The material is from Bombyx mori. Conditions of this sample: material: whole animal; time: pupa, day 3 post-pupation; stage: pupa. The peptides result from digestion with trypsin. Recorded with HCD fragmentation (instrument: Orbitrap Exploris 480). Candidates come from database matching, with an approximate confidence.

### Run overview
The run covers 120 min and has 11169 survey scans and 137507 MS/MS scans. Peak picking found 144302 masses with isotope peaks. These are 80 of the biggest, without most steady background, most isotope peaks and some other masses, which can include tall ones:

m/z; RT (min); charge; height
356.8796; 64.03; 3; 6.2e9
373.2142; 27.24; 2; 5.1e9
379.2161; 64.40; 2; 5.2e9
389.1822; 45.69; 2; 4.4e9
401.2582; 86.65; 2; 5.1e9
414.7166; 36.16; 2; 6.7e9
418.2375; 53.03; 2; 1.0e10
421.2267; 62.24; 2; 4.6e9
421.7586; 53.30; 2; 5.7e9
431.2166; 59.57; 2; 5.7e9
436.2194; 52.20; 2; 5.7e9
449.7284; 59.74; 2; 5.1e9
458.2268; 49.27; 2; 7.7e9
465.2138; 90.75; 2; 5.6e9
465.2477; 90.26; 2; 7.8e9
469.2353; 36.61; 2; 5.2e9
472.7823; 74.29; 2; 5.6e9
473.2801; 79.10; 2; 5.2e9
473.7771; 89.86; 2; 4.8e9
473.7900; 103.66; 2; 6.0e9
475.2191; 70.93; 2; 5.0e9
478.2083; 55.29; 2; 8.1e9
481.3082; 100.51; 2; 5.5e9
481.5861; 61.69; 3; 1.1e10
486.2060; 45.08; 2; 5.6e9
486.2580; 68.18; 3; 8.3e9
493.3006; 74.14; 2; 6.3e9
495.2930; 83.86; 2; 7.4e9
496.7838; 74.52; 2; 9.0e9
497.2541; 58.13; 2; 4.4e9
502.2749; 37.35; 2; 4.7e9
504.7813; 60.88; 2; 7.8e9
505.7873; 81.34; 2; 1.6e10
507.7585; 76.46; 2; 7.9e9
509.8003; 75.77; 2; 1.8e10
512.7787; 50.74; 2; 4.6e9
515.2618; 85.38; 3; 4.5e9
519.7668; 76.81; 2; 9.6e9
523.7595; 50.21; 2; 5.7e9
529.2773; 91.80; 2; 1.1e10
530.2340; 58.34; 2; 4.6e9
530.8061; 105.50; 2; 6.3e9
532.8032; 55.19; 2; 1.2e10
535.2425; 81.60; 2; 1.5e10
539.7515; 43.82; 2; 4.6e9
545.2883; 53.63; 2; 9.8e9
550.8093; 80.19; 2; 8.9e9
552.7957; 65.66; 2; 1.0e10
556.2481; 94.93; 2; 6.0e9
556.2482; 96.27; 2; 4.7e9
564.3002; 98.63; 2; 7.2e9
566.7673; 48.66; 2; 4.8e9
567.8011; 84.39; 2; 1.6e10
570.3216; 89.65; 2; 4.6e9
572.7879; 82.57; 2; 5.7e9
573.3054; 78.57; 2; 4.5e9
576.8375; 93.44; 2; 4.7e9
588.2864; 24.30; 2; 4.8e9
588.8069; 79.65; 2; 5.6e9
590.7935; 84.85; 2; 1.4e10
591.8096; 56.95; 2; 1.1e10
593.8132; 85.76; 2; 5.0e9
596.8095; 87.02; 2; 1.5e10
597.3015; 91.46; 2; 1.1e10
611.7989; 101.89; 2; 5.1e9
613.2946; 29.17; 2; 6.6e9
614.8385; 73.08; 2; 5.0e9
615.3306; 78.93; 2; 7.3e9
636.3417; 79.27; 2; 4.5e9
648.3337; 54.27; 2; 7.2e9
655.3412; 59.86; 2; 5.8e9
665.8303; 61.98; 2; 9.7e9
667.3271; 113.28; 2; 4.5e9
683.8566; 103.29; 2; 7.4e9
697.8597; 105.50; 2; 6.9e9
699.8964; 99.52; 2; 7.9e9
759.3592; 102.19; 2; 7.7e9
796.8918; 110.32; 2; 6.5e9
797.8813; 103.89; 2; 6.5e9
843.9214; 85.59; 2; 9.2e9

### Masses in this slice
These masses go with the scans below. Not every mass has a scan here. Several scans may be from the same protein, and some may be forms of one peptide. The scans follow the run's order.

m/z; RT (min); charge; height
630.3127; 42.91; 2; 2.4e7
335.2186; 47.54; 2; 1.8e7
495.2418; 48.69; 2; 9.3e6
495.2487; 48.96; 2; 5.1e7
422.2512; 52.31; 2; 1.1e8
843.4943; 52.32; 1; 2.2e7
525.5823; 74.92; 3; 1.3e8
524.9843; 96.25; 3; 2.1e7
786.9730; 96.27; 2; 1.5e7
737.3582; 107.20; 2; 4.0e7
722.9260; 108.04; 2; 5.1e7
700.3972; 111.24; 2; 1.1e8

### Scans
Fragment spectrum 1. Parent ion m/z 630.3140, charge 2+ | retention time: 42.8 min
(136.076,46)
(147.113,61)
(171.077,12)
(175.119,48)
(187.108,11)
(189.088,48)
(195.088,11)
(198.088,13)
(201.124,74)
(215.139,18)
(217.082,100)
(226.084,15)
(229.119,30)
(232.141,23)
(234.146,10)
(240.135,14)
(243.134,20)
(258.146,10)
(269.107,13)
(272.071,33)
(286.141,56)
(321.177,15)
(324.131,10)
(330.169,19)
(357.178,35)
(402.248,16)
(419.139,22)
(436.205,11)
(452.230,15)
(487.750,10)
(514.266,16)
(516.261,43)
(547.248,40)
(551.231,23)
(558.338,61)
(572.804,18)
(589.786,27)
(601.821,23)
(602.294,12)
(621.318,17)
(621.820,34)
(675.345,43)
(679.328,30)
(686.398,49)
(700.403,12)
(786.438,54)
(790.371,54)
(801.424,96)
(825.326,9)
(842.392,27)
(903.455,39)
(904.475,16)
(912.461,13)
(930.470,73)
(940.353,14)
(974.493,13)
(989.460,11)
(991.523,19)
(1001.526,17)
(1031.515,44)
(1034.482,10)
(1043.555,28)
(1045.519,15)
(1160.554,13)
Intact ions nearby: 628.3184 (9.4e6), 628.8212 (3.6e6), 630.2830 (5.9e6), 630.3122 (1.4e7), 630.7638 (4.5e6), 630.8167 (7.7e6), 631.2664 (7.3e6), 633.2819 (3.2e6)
Leading candidate: DLGALDKGEEGR - 0.99
Protein: NADP-dependent oxidoreductase domain-containing protein (A0A8R2AHP3)
Annotation:
(136.076,46) ?
(147.113,61) ?
(171.077,12) ?
(175.119,48) y1
(187.108,11) ?
(189.088,48) ?
(195.088,11) ?
(198.088,13) ?
(201.124,74) a2
(215.139,18) ?
(217.082,100) ?
(226.084,15) ?
(229.119,30) b2
(232.141,23) y2
(234.146,10) ?
(240.135,14) ?
(243.134,20) ?
(258.146,10) a3
(269.107,13) ?
(272.071,33) ?
(286.141,56) b3
(321.177,15) ?
(324.131,10) ?
(330.169,19) ?
(357.178,35) b4
(402.248,16) ?
(419.139,22) ?
(436.205,11) ?
(452.230,15) y8^2
(487.750,10) y9^2
(514.266,16) ?
(516.261,43) y10^2
(547.248,40) y5
(551.231,23) ?
(558.338,61) ?
(572.804,18) y11^2
(589.786,27) ?
(601.821,23) ?
(602.294,12) ?
(621.318,17) parent-H2O^2
(621.820,34) ?
(675.345,43) y6
(679.328,30) ?
(686.398,49) ?
(700.403,12) ?
(786.438,54) ?
(790.371,54) y7
(801.424,96) ?
(825.326,9) ?
(842.392,27) ?
(903.455,39) y8
(904.475,16) ?
(912.461,13) ?
(930.470,73) ?
(940.353,14) ?
(974.493,13) y9
(989.460,11) ?
(991.523,19) ?
(1001.526,17) ?
(1031.515,44) y10
(1034.482,10) ?
(1043.555,28) ?
(1045.519,15) ?
(1160.554,13) ?

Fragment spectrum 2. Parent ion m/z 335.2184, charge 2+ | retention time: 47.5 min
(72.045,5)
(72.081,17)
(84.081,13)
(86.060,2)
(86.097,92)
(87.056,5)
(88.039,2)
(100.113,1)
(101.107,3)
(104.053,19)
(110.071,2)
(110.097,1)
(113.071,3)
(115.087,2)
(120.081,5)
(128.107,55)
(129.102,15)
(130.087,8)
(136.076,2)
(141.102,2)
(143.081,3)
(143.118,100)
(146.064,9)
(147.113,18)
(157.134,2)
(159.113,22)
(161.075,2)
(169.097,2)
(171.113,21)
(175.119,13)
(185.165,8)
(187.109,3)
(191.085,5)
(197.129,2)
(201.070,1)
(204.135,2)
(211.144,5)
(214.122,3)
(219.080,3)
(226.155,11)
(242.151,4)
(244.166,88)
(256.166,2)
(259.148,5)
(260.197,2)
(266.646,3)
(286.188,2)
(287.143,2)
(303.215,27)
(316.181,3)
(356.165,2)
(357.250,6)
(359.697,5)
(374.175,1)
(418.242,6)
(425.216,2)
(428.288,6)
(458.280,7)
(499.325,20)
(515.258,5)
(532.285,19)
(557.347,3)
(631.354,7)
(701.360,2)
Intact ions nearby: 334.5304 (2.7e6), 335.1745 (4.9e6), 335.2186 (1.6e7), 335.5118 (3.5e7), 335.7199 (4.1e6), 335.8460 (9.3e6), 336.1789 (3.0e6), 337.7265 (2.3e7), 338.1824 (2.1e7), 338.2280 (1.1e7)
Leading candidate: GLAAIPK - 0.80
Protein: NADP-dependent oxidoreductase domain-containing protein (A0A8R2AHP3), if the peptide is right
Annotation:
(72.045,5) ?
(72.081,17) ?
(84.081,13) immonium K-NH3
(86.060,2) ?
(86.097,92) immonium L/I
(87.056,5) ?
(88.039,2) ?
(100.113,1) ?
(101.107,3) immonium K
(104.053,19) ?
(110.071,2) ?
(110.097,1) ?
(113.071,3) ?
(115.087,2) int AA-CO
(120.081,5) ?
(128.107,55) ?
(129.102,15) y1-H2O
(130.087,8) y1-NH3
(136.076,2) ?
(141.102,2) ?
(143.081,3) int AA
(143.118,100) a2
(146.064,9) ?
(147.113,18) y1
(157.134,2) ?
(159.113,22) ?
(161.075,2) ?
(169.097,2) ?
(171.113,21) b2
(175.119,13) ?
(185.165,8) ?
(187.109,3) ?
(191.085,5) ?
(197.129,2) ?
(201.070,1) ?
(204.135,2) ?
(211.144,5) int IP
(214.122,3) ?
(219.080,3) ?
(226.155,11) y2-H2O
(242.151,4) b3
(244.166,88) y2
(256.166,2) int LAA
(259.148,5) ?
(260.197,2) ?
(266.646,3) ?
(286.188,2) ?
(287.143,2) ?
(303.215,27) ?
(316.181,3) ?
(356.165,2) ?
(357.250,6) y3
(359.697,5) ?
(374.175,1) ?
(418.242,6) ?
(425.216,2) ?
(428.288,6) y4
(458.280,7) ?
(499.325,20) y5
(515.258,5) ?
(532.285,19) ?
(557.347,3) ?
(631.354,7) ?
(701.360,2) ?

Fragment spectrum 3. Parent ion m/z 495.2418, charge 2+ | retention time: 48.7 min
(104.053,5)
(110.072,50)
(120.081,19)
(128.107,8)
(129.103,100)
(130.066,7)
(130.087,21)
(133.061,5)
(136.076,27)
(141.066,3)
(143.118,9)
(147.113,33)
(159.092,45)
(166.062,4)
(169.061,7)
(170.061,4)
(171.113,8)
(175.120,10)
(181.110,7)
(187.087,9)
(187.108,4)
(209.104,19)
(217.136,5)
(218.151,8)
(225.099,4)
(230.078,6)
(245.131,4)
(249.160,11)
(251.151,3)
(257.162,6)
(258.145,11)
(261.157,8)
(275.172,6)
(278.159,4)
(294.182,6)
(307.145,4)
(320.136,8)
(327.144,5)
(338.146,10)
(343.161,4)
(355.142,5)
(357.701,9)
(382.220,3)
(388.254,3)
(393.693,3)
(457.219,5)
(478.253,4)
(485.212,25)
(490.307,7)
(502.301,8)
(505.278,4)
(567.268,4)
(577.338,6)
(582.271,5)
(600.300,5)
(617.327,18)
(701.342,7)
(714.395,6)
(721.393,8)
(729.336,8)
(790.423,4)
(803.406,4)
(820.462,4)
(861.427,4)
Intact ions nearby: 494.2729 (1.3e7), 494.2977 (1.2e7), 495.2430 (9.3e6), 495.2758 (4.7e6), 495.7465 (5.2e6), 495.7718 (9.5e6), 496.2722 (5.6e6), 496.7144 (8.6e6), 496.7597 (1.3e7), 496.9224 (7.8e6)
Leading candidate: EGWDNLQK - 0.90
Annotation:
(104.053,5) ?
(110.072,50) ?
(120.081,19) ?
(128.107,8) ?
(129.103,100) y1-H2O
(130.066,7) ?
(130.087,21) y1-NH3
(133.061,5) ?
(136.076,27) ?
(141.066,3) ?
(143.118,9) ?
(147.113,33) y1
(159.092,45) immonium W
(166.062,4) ?
(169.061,7) b2-H2O
(170.061,4) ?
(171.113,8) ?
(175.120,10) ?
(181.110,7) ?
(187.087,9) ?
(187.108,4) ?
(209.104,19) ?
(217.136,5) ?
(218.151,8) ?
(225.099,4) ?
(230.078,6) ?
(245.131,4) ?
(249.160,11) ?
(251.151,3) ?
(257.162,6) y2-H2O
(258.145,11) y2-NH3
(261.157,8) ?
(275.172,6) y2
(278.159,4) ?
(294.182,6) ?
(307.145,4) ?
(320.136,8) ?
(327.144,5) ?
(338.146,10) ?
(343.161,4) int DNL
(355.142,5) b3-H2O
(357.701,9) ?
(382.220,3) ?
(388.254,3) y3
(393.693,3) y6-NH3^2
(457.219,5) ?
(478.253,4) ?
(485.212,25) ?
(490.307,7) ?
(502.301,8) y4
(505.278,4) ?
(567.268,4) ?
(577.338,6) ?
(582.271,5) ?
(600.300,5) y5-NH3
(617.327,18) y5
(701.342,7) ?
(714.395,6) ?
(721.393,8) ?
(729.336,8) ?
(790.423,4) ?
(803.406,4) y6
(820.462,4) ?
(861.427,4) ?
Likely co-fragmented peptide: HAEFPFKN [z=2] - 133.061 y1, 209.104 b2, 261.157 y2, 338.146 b3, 485.212 b4, 505.278 y4, 582.271 b5, 729.336 b6

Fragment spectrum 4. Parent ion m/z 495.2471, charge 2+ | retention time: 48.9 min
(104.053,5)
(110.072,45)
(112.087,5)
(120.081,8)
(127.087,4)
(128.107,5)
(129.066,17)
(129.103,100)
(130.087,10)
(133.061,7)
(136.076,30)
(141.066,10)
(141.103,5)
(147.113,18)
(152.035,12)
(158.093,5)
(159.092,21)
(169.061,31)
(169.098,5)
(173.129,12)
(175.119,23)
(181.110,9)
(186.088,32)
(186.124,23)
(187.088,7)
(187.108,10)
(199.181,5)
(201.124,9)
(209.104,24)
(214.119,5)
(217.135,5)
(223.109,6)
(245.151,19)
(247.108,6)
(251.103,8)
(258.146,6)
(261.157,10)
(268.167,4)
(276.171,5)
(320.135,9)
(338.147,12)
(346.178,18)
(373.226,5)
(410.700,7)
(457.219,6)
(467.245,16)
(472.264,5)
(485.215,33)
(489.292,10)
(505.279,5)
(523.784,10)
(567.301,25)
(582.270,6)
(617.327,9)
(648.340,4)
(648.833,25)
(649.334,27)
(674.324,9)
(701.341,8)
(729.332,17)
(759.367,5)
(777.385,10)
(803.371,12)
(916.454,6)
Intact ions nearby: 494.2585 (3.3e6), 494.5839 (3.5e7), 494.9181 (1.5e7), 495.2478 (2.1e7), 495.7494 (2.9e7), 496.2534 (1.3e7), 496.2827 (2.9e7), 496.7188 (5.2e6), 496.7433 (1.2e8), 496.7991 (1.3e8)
Leading candidate: HAEFPFKN - 0.99
Protein: NADP-dependent oxidoreductase domain-containing protein (A0A8R2AHP3)
Annotation:
(104.053,5) ?
(110.072,45) immonium H
(112.087,5) ?
(120.081,8) immonium F
(127.087,4) ?
(128.107,5) ?
(129.066,17) ?
(129.103,100) ?
(130.087,10) ?
(133.061,7) y1
(136.076,30) ?
(141.066,10) ?
(141.103,5) ?
(147.113,18) ?
(152.035,12) ?
(158.093,5) ?
(159.092,21) ?
(169.061,31) ?
(169.098,5) ?
(173.129,12) ?
(175.119,23) ?
(181.110,9) a2
(186.088,32) ?
(186.124,23) ?
(187.088,7) ?
(187.108,10) ?
(199.181,5) ?
(201.124,9) ?
(209.104,24) b2
(214.119,5) ?
(217.135,5) ?
(223.109,6) ?
(245.151,19) ?
(247.108,6) ?
(251.103,8) ?
(258.146,6) ?
(261.157,10) y2
(268.167,4) ?
(276.171,5) ?
(320.135,9) b3-H2O
(338.147,12) b3
(346.178,18) ?
(373.226,5) int PFK
(410.700,7) ?
(457.219,6) a4
(467.245,16) ?
(472.264,5) ?
(485.215,33) b4
(489.292,10) ?
(505.279,5) y4
(523.784,10) ?
(567.301,25) ?
(582.270,6) b5
(617.327,9) ?
(648.340,4) ?
(648.833,25) ?
(649.334,27) ?
(674.324,9) ?
(701.341,8) a6
(729.332,17) b6
(759.367,5) ?
(777.385,10) ?
(803.371,12) ?
(916.454,6) ?

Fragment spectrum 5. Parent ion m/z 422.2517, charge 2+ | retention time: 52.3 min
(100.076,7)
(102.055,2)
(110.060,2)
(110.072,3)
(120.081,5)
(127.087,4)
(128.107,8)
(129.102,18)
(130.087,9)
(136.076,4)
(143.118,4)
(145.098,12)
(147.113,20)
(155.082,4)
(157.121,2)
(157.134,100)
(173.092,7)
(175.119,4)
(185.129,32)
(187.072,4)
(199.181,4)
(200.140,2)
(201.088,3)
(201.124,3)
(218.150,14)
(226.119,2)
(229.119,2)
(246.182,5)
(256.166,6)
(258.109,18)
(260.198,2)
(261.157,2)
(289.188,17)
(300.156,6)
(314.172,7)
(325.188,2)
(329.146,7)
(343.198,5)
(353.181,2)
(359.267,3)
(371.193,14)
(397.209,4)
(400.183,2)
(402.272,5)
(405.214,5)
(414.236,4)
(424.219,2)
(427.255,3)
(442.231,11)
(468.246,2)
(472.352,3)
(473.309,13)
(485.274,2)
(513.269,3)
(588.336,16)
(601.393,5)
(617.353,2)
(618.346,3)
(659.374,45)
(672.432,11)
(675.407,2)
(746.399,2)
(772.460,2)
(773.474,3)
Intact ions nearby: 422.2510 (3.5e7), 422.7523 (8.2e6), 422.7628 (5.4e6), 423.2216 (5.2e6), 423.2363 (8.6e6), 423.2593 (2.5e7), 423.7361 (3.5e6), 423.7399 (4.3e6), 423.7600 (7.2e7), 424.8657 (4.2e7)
Leading candidate: ALADALAAK - 0.99
Protein: NADP-dependent oxidoreductase domain-containing protein (A0A8R2AHP3)
Annotation:
(100.076,7) ?
(102.055,2) ?
(110.060,2) ?
(110.072,3) ?
(120.081,5) ?
(127.087,4) ?
(128.107,8) ?
(129.102,18) y1-H2O
(130.087,9) y1-NH3
(136.076,4) ?
(143.118,4) ?
(145.098,12) ?
(147.113,20) y1
(155.082,4) ?
(157.121,2) ?
(157.134,100) a2
(173.092,7) ?
(175.119,4) ?
(185.129,32) b2
(187.072,4) int AD
(199.181,4) ?
(200.140,2) y2-H2O
(201.088,3) ?
(201.124,3) y2-NH3
(218.150,14) y2
(226.119,2) ?
(229.119,2) ?
(246.182,5) ?
(256.166,6) b3
(258.109,18) int ADA
(260.198,2) ?
(261.157,2) ?
(289.188,17) y3
(300.156,6) int LAD
(314.172,7) ?
(325.188,2) ?
(329.146,7) ?
(343.198,5) a4
(353.181,2) b4-H2O
(359.267,3) ?
(371.193,14) b4
(397.209,4) ?
(400.183,2) ?
(402.272,5) y4
(405.214,5) ?
(414.236,4) a5
(424.219,2) b5-H2O
(427.255,3) ?
(442.231,11) b5
(468.246,2) ?
(472.352,3) ?
(473.309,13) y5
(485.274,2) ?
(513.269,3) ?
(588.336,16) y6
(601.393,5) ?
(617.353,2) ?
(618.346,3) ?
(659.374,45) y7
(672.432,11) ?
(675.407,2) ?
(746.399,2) ?
(772.460,2) y8
(773.474,3) ?

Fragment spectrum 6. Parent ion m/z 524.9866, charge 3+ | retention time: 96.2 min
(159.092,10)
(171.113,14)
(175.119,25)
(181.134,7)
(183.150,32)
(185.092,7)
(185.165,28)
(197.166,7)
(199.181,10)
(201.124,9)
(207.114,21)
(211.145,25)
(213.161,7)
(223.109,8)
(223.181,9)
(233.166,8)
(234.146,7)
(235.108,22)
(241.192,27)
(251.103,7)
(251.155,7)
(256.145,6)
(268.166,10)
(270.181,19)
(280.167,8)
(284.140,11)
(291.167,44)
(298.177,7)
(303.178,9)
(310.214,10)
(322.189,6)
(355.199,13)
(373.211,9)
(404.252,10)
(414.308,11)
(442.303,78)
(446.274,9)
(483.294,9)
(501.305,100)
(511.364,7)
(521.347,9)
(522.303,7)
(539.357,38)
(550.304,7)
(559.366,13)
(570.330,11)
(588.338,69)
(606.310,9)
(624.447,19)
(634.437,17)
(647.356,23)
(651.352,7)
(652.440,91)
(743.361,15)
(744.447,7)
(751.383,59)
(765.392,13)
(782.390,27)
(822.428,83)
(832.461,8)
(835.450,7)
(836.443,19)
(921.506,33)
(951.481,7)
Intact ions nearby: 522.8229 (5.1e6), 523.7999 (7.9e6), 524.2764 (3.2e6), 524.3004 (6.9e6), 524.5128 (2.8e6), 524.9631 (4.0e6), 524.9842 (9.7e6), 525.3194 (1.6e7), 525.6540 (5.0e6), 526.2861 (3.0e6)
Leading candidate: KLSIPIVAYSPLGSK - 0.99
Protein: NADP-dependent oxidoreductase domain-containing protein (A0A8R2AHP3)
Annotation:
(159.092,10) ?
(171.113,14) int VA
(175.119,25) ?
(181.134,7) ?
(183.150,32) int IP-CO
(185.092,7) int SP
(185.165,28) int IV-CO
(197.166,7) ?
(199.181,10) ?
(201.124,9) int LS
(207.114,21) int AY-CO
(211.145,25) int IP
(213.161,7) int IV
(223.109,8) int YS-CO
(223.181,9) ?
(233.166,8) ?
(234.146,7) y2
(235.108,22) int AY
(241.192,27) ?
(251.103,7) int YS
(251.155,7) y5^2
(256.145,6) ?
(268.166,10) int PLG
(270.181,19) b5^2
(280.167,8) int SIP-H2O
(284.140,11) ?
(291.167,44) y3
(298.177,7) int SIP
(303.178,9) ?
(310.214,10) int PIV
(322.189,6) ?
(355.199,13) int SPLG
(373.211,9) ?
(404.252,10) y4
(414.308,11) a4
(442.303,78) b4
(446.274,9) ?
(483.294,9) y5-H2O
(501.305,100) y5
(511.364,7) a5
(521.347,9) b5-H2O
(522.303,7) ?
(539.357,38) b5
(550.304,7) ?
(559.366,13) ?
(570.330,11) y6-H2O
(588.338,69) y6
(606.310,9) ?
(624.447,19) a6
(634.437,17) b6-H2O
(647.356,23) ?
(651.352,7) ?
(652.440,91) b6
(743.361,15) ?
(744.447,7) ?
(751.383,59) ?
(765.392,13) ?
(782.390,27) ?
(822.428,83) y8
(832.461,8) ?
(835.450,7) ?
(836.443,19) ?
(921.506,33) y9
(951.481,7) ?

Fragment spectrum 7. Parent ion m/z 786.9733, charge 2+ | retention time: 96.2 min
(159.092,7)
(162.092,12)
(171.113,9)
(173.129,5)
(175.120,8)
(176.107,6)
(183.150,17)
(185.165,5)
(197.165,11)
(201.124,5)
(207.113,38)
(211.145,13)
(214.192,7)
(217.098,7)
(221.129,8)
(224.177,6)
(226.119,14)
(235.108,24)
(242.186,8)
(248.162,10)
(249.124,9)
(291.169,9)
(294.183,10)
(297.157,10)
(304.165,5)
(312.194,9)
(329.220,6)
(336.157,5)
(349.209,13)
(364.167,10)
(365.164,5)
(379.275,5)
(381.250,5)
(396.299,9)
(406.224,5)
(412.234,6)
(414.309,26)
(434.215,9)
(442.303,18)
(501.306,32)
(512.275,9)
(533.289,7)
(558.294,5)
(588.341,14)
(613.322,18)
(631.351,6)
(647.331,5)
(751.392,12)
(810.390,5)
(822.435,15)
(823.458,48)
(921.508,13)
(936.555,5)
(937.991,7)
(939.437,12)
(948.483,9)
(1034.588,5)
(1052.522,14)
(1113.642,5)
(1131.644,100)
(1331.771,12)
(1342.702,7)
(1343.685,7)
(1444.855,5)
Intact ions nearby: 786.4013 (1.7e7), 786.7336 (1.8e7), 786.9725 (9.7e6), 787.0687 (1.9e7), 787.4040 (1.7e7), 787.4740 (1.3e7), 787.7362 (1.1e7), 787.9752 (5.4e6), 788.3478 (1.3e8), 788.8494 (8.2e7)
The same neutral mass as scan 6, in a different charge state and at about the same time. The peaks in common include that scan's b4, y3, y5, y6, y8 and y9.
Leading candidate: KLSIPIVAYSPLGSK - 0.99
Protein: NADP-dependent oxidoreductase domain-containing protein (A0A8R2AHP3)
Annotation:
(159.092,7) ?
(162.092,12) ?
(171.113,9) ?
(173.129,5) ?
(175.120,8) ?
(176.107,6) ?
(183.150,17) ?
(185.165,5) ?
(197.165,11) ?
(201.124,5) ?
(207.113,38) ?
(211.145,13) ?
(214.192,7) a2
(217.098,7) ?
(221.129,8) ?
(224.177,6) b2-H2O
(226.119,14) ?
(235.108,24) ?
(242.186,8) b2
(248.162,10) ?
(249.124,9) ?
(291.169,9) y3
(294.183,10) ?
(297.157,10) ?
(304.165,5) ?
(312.194,9) b3-NH3
(329.220,6) b3
(336.157,5) ?
(349.209,13) ?
(364.167,10) ?
(365.164,5) ?
(379.275,5) ?
(381.250,5) int PIVA
(396.299,9) ?
(406.224,5) ?
(412.234,6) ?
(414.309,26) a4
(434.215,9) ?
(442.303,18) b4
(501.306,32) y5
(512.275,9) ?
(533.289,7) ?
(558.294,5) ?
(588.341,14) y6
(613.322,18) ?
(631.351,6) int PIVAYS
(647.331,5) ?
(751.392,12) y7
(810.390,5) ?
(822.435,15) y8
(823.458,48) ?
(921.508,13) y9
(936.555,5) ?
(937.991,7) ?
(939.437,12) ?
(948.483,9) ?
(1034.588,5) y10
(1052.522,14) ?
(1113.642,5) y11-H2O
(1131.644,100) y11
(1331.771,12) y13
(1342.702,7) ?
(1343.685,7) ?
(1444.855,5) y14

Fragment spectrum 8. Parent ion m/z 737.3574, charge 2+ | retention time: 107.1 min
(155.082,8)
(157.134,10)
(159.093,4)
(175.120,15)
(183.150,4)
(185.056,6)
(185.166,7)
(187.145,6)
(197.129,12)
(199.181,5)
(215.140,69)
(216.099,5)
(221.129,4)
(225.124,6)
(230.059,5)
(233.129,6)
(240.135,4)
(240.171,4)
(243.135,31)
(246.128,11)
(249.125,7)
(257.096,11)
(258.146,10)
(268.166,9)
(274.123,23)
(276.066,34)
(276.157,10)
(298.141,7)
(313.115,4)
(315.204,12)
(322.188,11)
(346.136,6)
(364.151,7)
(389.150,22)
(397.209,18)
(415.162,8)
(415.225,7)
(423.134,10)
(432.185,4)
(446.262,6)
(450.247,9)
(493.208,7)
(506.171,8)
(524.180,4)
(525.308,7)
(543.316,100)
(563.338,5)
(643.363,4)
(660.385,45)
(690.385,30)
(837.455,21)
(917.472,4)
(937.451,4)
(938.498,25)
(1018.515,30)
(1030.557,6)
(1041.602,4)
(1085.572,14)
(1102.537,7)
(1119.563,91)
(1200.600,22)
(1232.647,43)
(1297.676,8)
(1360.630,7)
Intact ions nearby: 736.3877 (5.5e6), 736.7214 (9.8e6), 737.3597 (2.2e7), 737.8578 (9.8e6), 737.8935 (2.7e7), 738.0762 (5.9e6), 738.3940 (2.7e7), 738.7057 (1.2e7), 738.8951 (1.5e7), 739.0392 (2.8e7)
Leading candidate: IC[+57.0215]DFTFFPGIEK - 0.99
Protein: NADP-dependent oxidoreductase domain-containing protein (A0A8R2AHP3)
Annotation:
(155.082,8) ?
(157.134,10) ?
(159.093,4) ?
(175.120,15) ?
(183.150,4) ?
(185.056,6) ?
(185.166,7) ?
(187.145,6) ?
(197.129,12) ?
(199.181,5) ?
(215.140,69) ?
(216.099,5) ?
(221.129,4) ?
(225.124,6) ?
(230.059,5) ?
(233.129,6) ?
(240.135,4) ?
(240.171,4) ?
(243.135,31) ?
(246.128,11) a2
(249.125,7) ?
(257.096,11) ?
(258.146,10) y2-H2O
(268.166,9) int PGI
(274.123,23) b2
(276.066,34) ?
(276.157,10) y2
(298.141,7) ?
(313.115,4) ?
(315.204,12) ?
(322.188,11) ?
(346.136,6) ?
(364.151,7) int DFT
(389.150,22) b3
(397.209,18) int PGIE
(415.162,8) ?
(415.225,7) ?
(423.134,10) int C[+57.0215]DF
(432.185,4) ?
(446.262,6) y4
(450.247,9) ?
(493.208,7) ?
(506.171,8) ?
(524.180,4) int C[+57.0215]DFT
(525.308,7) y5-H2O
(543.316,100) y5
(563.338,5) ?
(643.363,4) ?
(660.385,45) ?
(690.385,30) y6
(837.455,21) y7
(917.472,4) ?
(937.451,4) ?
(938.498,25) y8
(1018.515,30) ?
(1030.557,6) ?
(1041.602,4) ?
(1085.572,14) y9
(1102.537,7) ?
(1119.563,91) ?
(1200.600,22) y10
(1232.647,43) ?
(1297.676,8) ?
(1360.630,7) y11

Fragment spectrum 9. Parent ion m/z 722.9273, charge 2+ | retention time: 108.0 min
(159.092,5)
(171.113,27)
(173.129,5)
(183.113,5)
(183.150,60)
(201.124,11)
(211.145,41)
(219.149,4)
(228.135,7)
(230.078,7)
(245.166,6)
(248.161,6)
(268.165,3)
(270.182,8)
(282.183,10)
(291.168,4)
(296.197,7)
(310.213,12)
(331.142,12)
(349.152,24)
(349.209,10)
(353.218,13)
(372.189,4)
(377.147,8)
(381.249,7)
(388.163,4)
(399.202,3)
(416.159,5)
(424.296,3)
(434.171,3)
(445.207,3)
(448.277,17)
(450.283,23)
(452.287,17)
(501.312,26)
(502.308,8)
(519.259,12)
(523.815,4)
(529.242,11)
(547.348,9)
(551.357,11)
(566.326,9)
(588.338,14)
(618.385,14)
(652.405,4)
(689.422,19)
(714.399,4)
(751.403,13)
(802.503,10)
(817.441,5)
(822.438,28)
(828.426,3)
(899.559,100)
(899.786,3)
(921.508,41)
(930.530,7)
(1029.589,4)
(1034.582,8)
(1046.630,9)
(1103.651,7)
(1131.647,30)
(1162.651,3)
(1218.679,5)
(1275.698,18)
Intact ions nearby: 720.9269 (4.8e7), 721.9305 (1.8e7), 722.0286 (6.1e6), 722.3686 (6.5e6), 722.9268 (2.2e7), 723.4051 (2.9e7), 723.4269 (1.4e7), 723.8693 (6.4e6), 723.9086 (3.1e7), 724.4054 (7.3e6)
Against scan 7, this peptide measures about 128.09 Da lighter. The peaks in common include scan 7's y3, y6, y7, y8, y9 and y11. Shifted by that mass: that scan's b3 to 201.124 (b2 here).
Leading candidate: LSIPIVAYSPLGSK - 0.99
Protein: NADP-dependent oxidoreductase domain-containing protein (A0A8R2AHP3)
Annotation:
(159.092,5) ?
(171.113,27) ?
(173.129,5) a2
(183.113,5) b2-H2O
(183.150,60) ?
(201.124,11) b2
(211.145,41) ?
(219.149,4) ?
(228.135,7) ?
(230.078,7) ?
(245.166,6) ?
(248.161,6) ?
(268.165,3) int PLG
(270.182,8) ?
(282.183,10) ?
(291.168,4) y3
(296.197,7) b3-H2O
(310.213,12) int PIV
(331.142,12) ?
(349.152,24) ?
(349.209,10) ?
(353.218,13) ?
(372.189,4) ?
(377.147,8) ?
(381.249,7) int PIVA
(388.163,4) ?
(399.202,3) ?
(416.159,5) ?
(424.296,3) ?
(434.171,3) ?
(445.207,3) ?
(448.277,17) ?
(450.283,23) ?
(452.287,17) ?
(501.312,26) ?
(502.308,8) ?
(519.259,12) ?
(523.815,4) ?
(529.242,11) ?
(547.348,9) ?
(551.357,11) ?
(566.326,9) y11^2
(588.338,14) y6
(618.385,14) ?
(652.405,4) ?
(689.422,19) ?
(714.399,4) ?
(751.403,13) y7
(802.503,10) ?
(817.441,5) ?
(822.438,28) y8
(828.426,3) ?
(899.559,100) ?
(899.786,3) ?
(921.508,41) y9
(930.530,7) ?
(1029.589,4) ?
(1034.582,8) ?
(1046.630,9) ?
(1103.651,7) ?
(1131.647,30) y11
(1162.651,3) ?
(1218.679,5) ?
(1275.698,18) ?

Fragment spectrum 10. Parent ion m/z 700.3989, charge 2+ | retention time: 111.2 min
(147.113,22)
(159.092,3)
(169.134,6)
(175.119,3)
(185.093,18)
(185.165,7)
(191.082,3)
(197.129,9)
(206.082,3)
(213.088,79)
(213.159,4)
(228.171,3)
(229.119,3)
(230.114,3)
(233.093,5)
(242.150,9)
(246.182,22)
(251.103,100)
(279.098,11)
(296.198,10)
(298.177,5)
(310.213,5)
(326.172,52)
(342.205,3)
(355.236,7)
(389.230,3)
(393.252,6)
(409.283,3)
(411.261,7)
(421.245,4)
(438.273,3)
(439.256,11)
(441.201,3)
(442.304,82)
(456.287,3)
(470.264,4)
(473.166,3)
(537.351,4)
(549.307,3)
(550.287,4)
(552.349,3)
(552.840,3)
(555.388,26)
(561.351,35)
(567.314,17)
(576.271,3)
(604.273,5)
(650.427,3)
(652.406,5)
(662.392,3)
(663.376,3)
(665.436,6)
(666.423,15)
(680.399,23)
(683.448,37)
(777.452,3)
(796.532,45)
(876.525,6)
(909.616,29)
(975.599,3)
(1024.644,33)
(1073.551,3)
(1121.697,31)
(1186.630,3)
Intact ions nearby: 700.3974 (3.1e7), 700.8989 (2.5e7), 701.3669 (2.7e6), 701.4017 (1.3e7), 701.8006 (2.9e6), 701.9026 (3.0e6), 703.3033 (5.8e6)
Leading candidate: DYPDLLQLPVVK - 0.99
Protein: NADP-dependent oxidoreductase domain-containing protein (A0A8R2AHP3)
Annotation:
(147.113,22) y1
(159.092,3) ?
(169.134,6) int PV-CO
(175.119,3) ?
(185.093,18) int PD-CO
(185.165,7) ?
(191.082,3) ?
(197.129,9) int PV
(206.082,3) ?
(213.088,79) int PD
(213.159,4) ?
(228.171,3) y2-H2O
(229.119,3) int DL
(230.114,3) ?
(233.093,5) ?
(242.150,9) int LQ
(246.182,22) y2
(251.103,100) a2
(279.098,11) b2
(296.198,10) int PVV
(298.177,5) ?
(310.213,5) int LPV
(326.172,52) int PDL
(342.205,3) int DLL
(355.236,7) int LLQ
(389.230,3) ?
(393.252,6) ?
(409.283,3) int LPVV
(411.261,7) ?
(421.245,4) ?
(438.273,3) int QLPV
(439.256,11) int PDLL
(441.201,3) ?
(442.304,82) y4
(456.287,3) ?
(470.264,4) int DLLQ
(473.166,3) b4-H2O
(537.351,4) ?
(549.307,3) ?
(550.287,4) ?
(552.349,3) y10-H2O^2
(552.840,3) y10-NH3^2
(555.388,26) y5
(561.351,35) y10^2
(567.314,17) int PDLLQ
(576.271,3) ?
(604.273,5) ?
(650.427,3) ?
(652.406,5) ?
(662.392,3) ?
(663.376,3) ?
(665.436,6) ?
(666.423,15) y6-NH3
(680.399,23) int PDLLQL
(683.448,37) y6
(777.452,3) ?
(796.532,45) y7
(876.525,6) ?
(909.616,29) y8
(975.599,3) ?
(1024.644,33) y9
(1073.551,3) ?
(1121.697,31) y10
(1186.630,3) ?

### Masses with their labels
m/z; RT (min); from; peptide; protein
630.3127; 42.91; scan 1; DLGALDKGEEGR; NADP-dependent oxidoreductase domain-containing protein (A0A8R2AHP3)
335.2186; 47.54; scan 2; GLAAIPK (uncertain); NADP-dependent oxidoreductase domain-containing protein (A0A8R2AHP3), if the peptide is right
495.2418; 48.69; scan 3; EGWDNLQK; -
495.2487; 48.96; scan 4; HAEFPFKN; NADP-dependent oxidoreductase domain-containing protein (A0A8R2AHP3)
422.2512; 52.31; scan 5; ALADALAAK; NADP-dependent oxidoreductase domain-containing protein (A0A8R2AHP3)
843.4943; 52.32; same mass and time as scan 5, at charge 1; ALADALAAK; NADP-dependent oxidoreductase domain-containing protein (A0A8R2AHP3)
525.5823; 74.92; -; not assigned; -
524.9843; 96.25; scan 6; KLSIPIVAYSPLGSK; NADP-dependent oxidoreductase domain-containing protein (A0A8R2AHP3)
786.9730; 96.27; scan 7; KLSIPIVAYSPLGSK; NADP-dependent oxidoreductase domain-containing protein (A0A8R2AHP3)
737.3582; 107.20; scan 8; IC[+57.0215]DFTFFPGIEK; NADP-dependent oxidoreductase domain-containing protein (A0A8R2AHP3)
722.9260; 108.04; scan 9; LSIPIVAYSPLGSK; NADP-dependent oxidoreductase domain-containing protein (A0A8R2AHP3)
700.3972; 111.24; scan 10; DYPDLLQLPVVK; NADP-dependent oxidoreductase domain-containing protein (A0A8R2AHP3)

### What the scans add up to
- Scans 1, 4, 5, 6, 7, 8, 9 and 10: 7 peptides of NADP-dependent oxidoreductase domain-containing protein (A0A8R2AHP3). These scans cover residues 202-225, 229-240 and 293-324 of its 324 residues. Scan 2 may belong here too.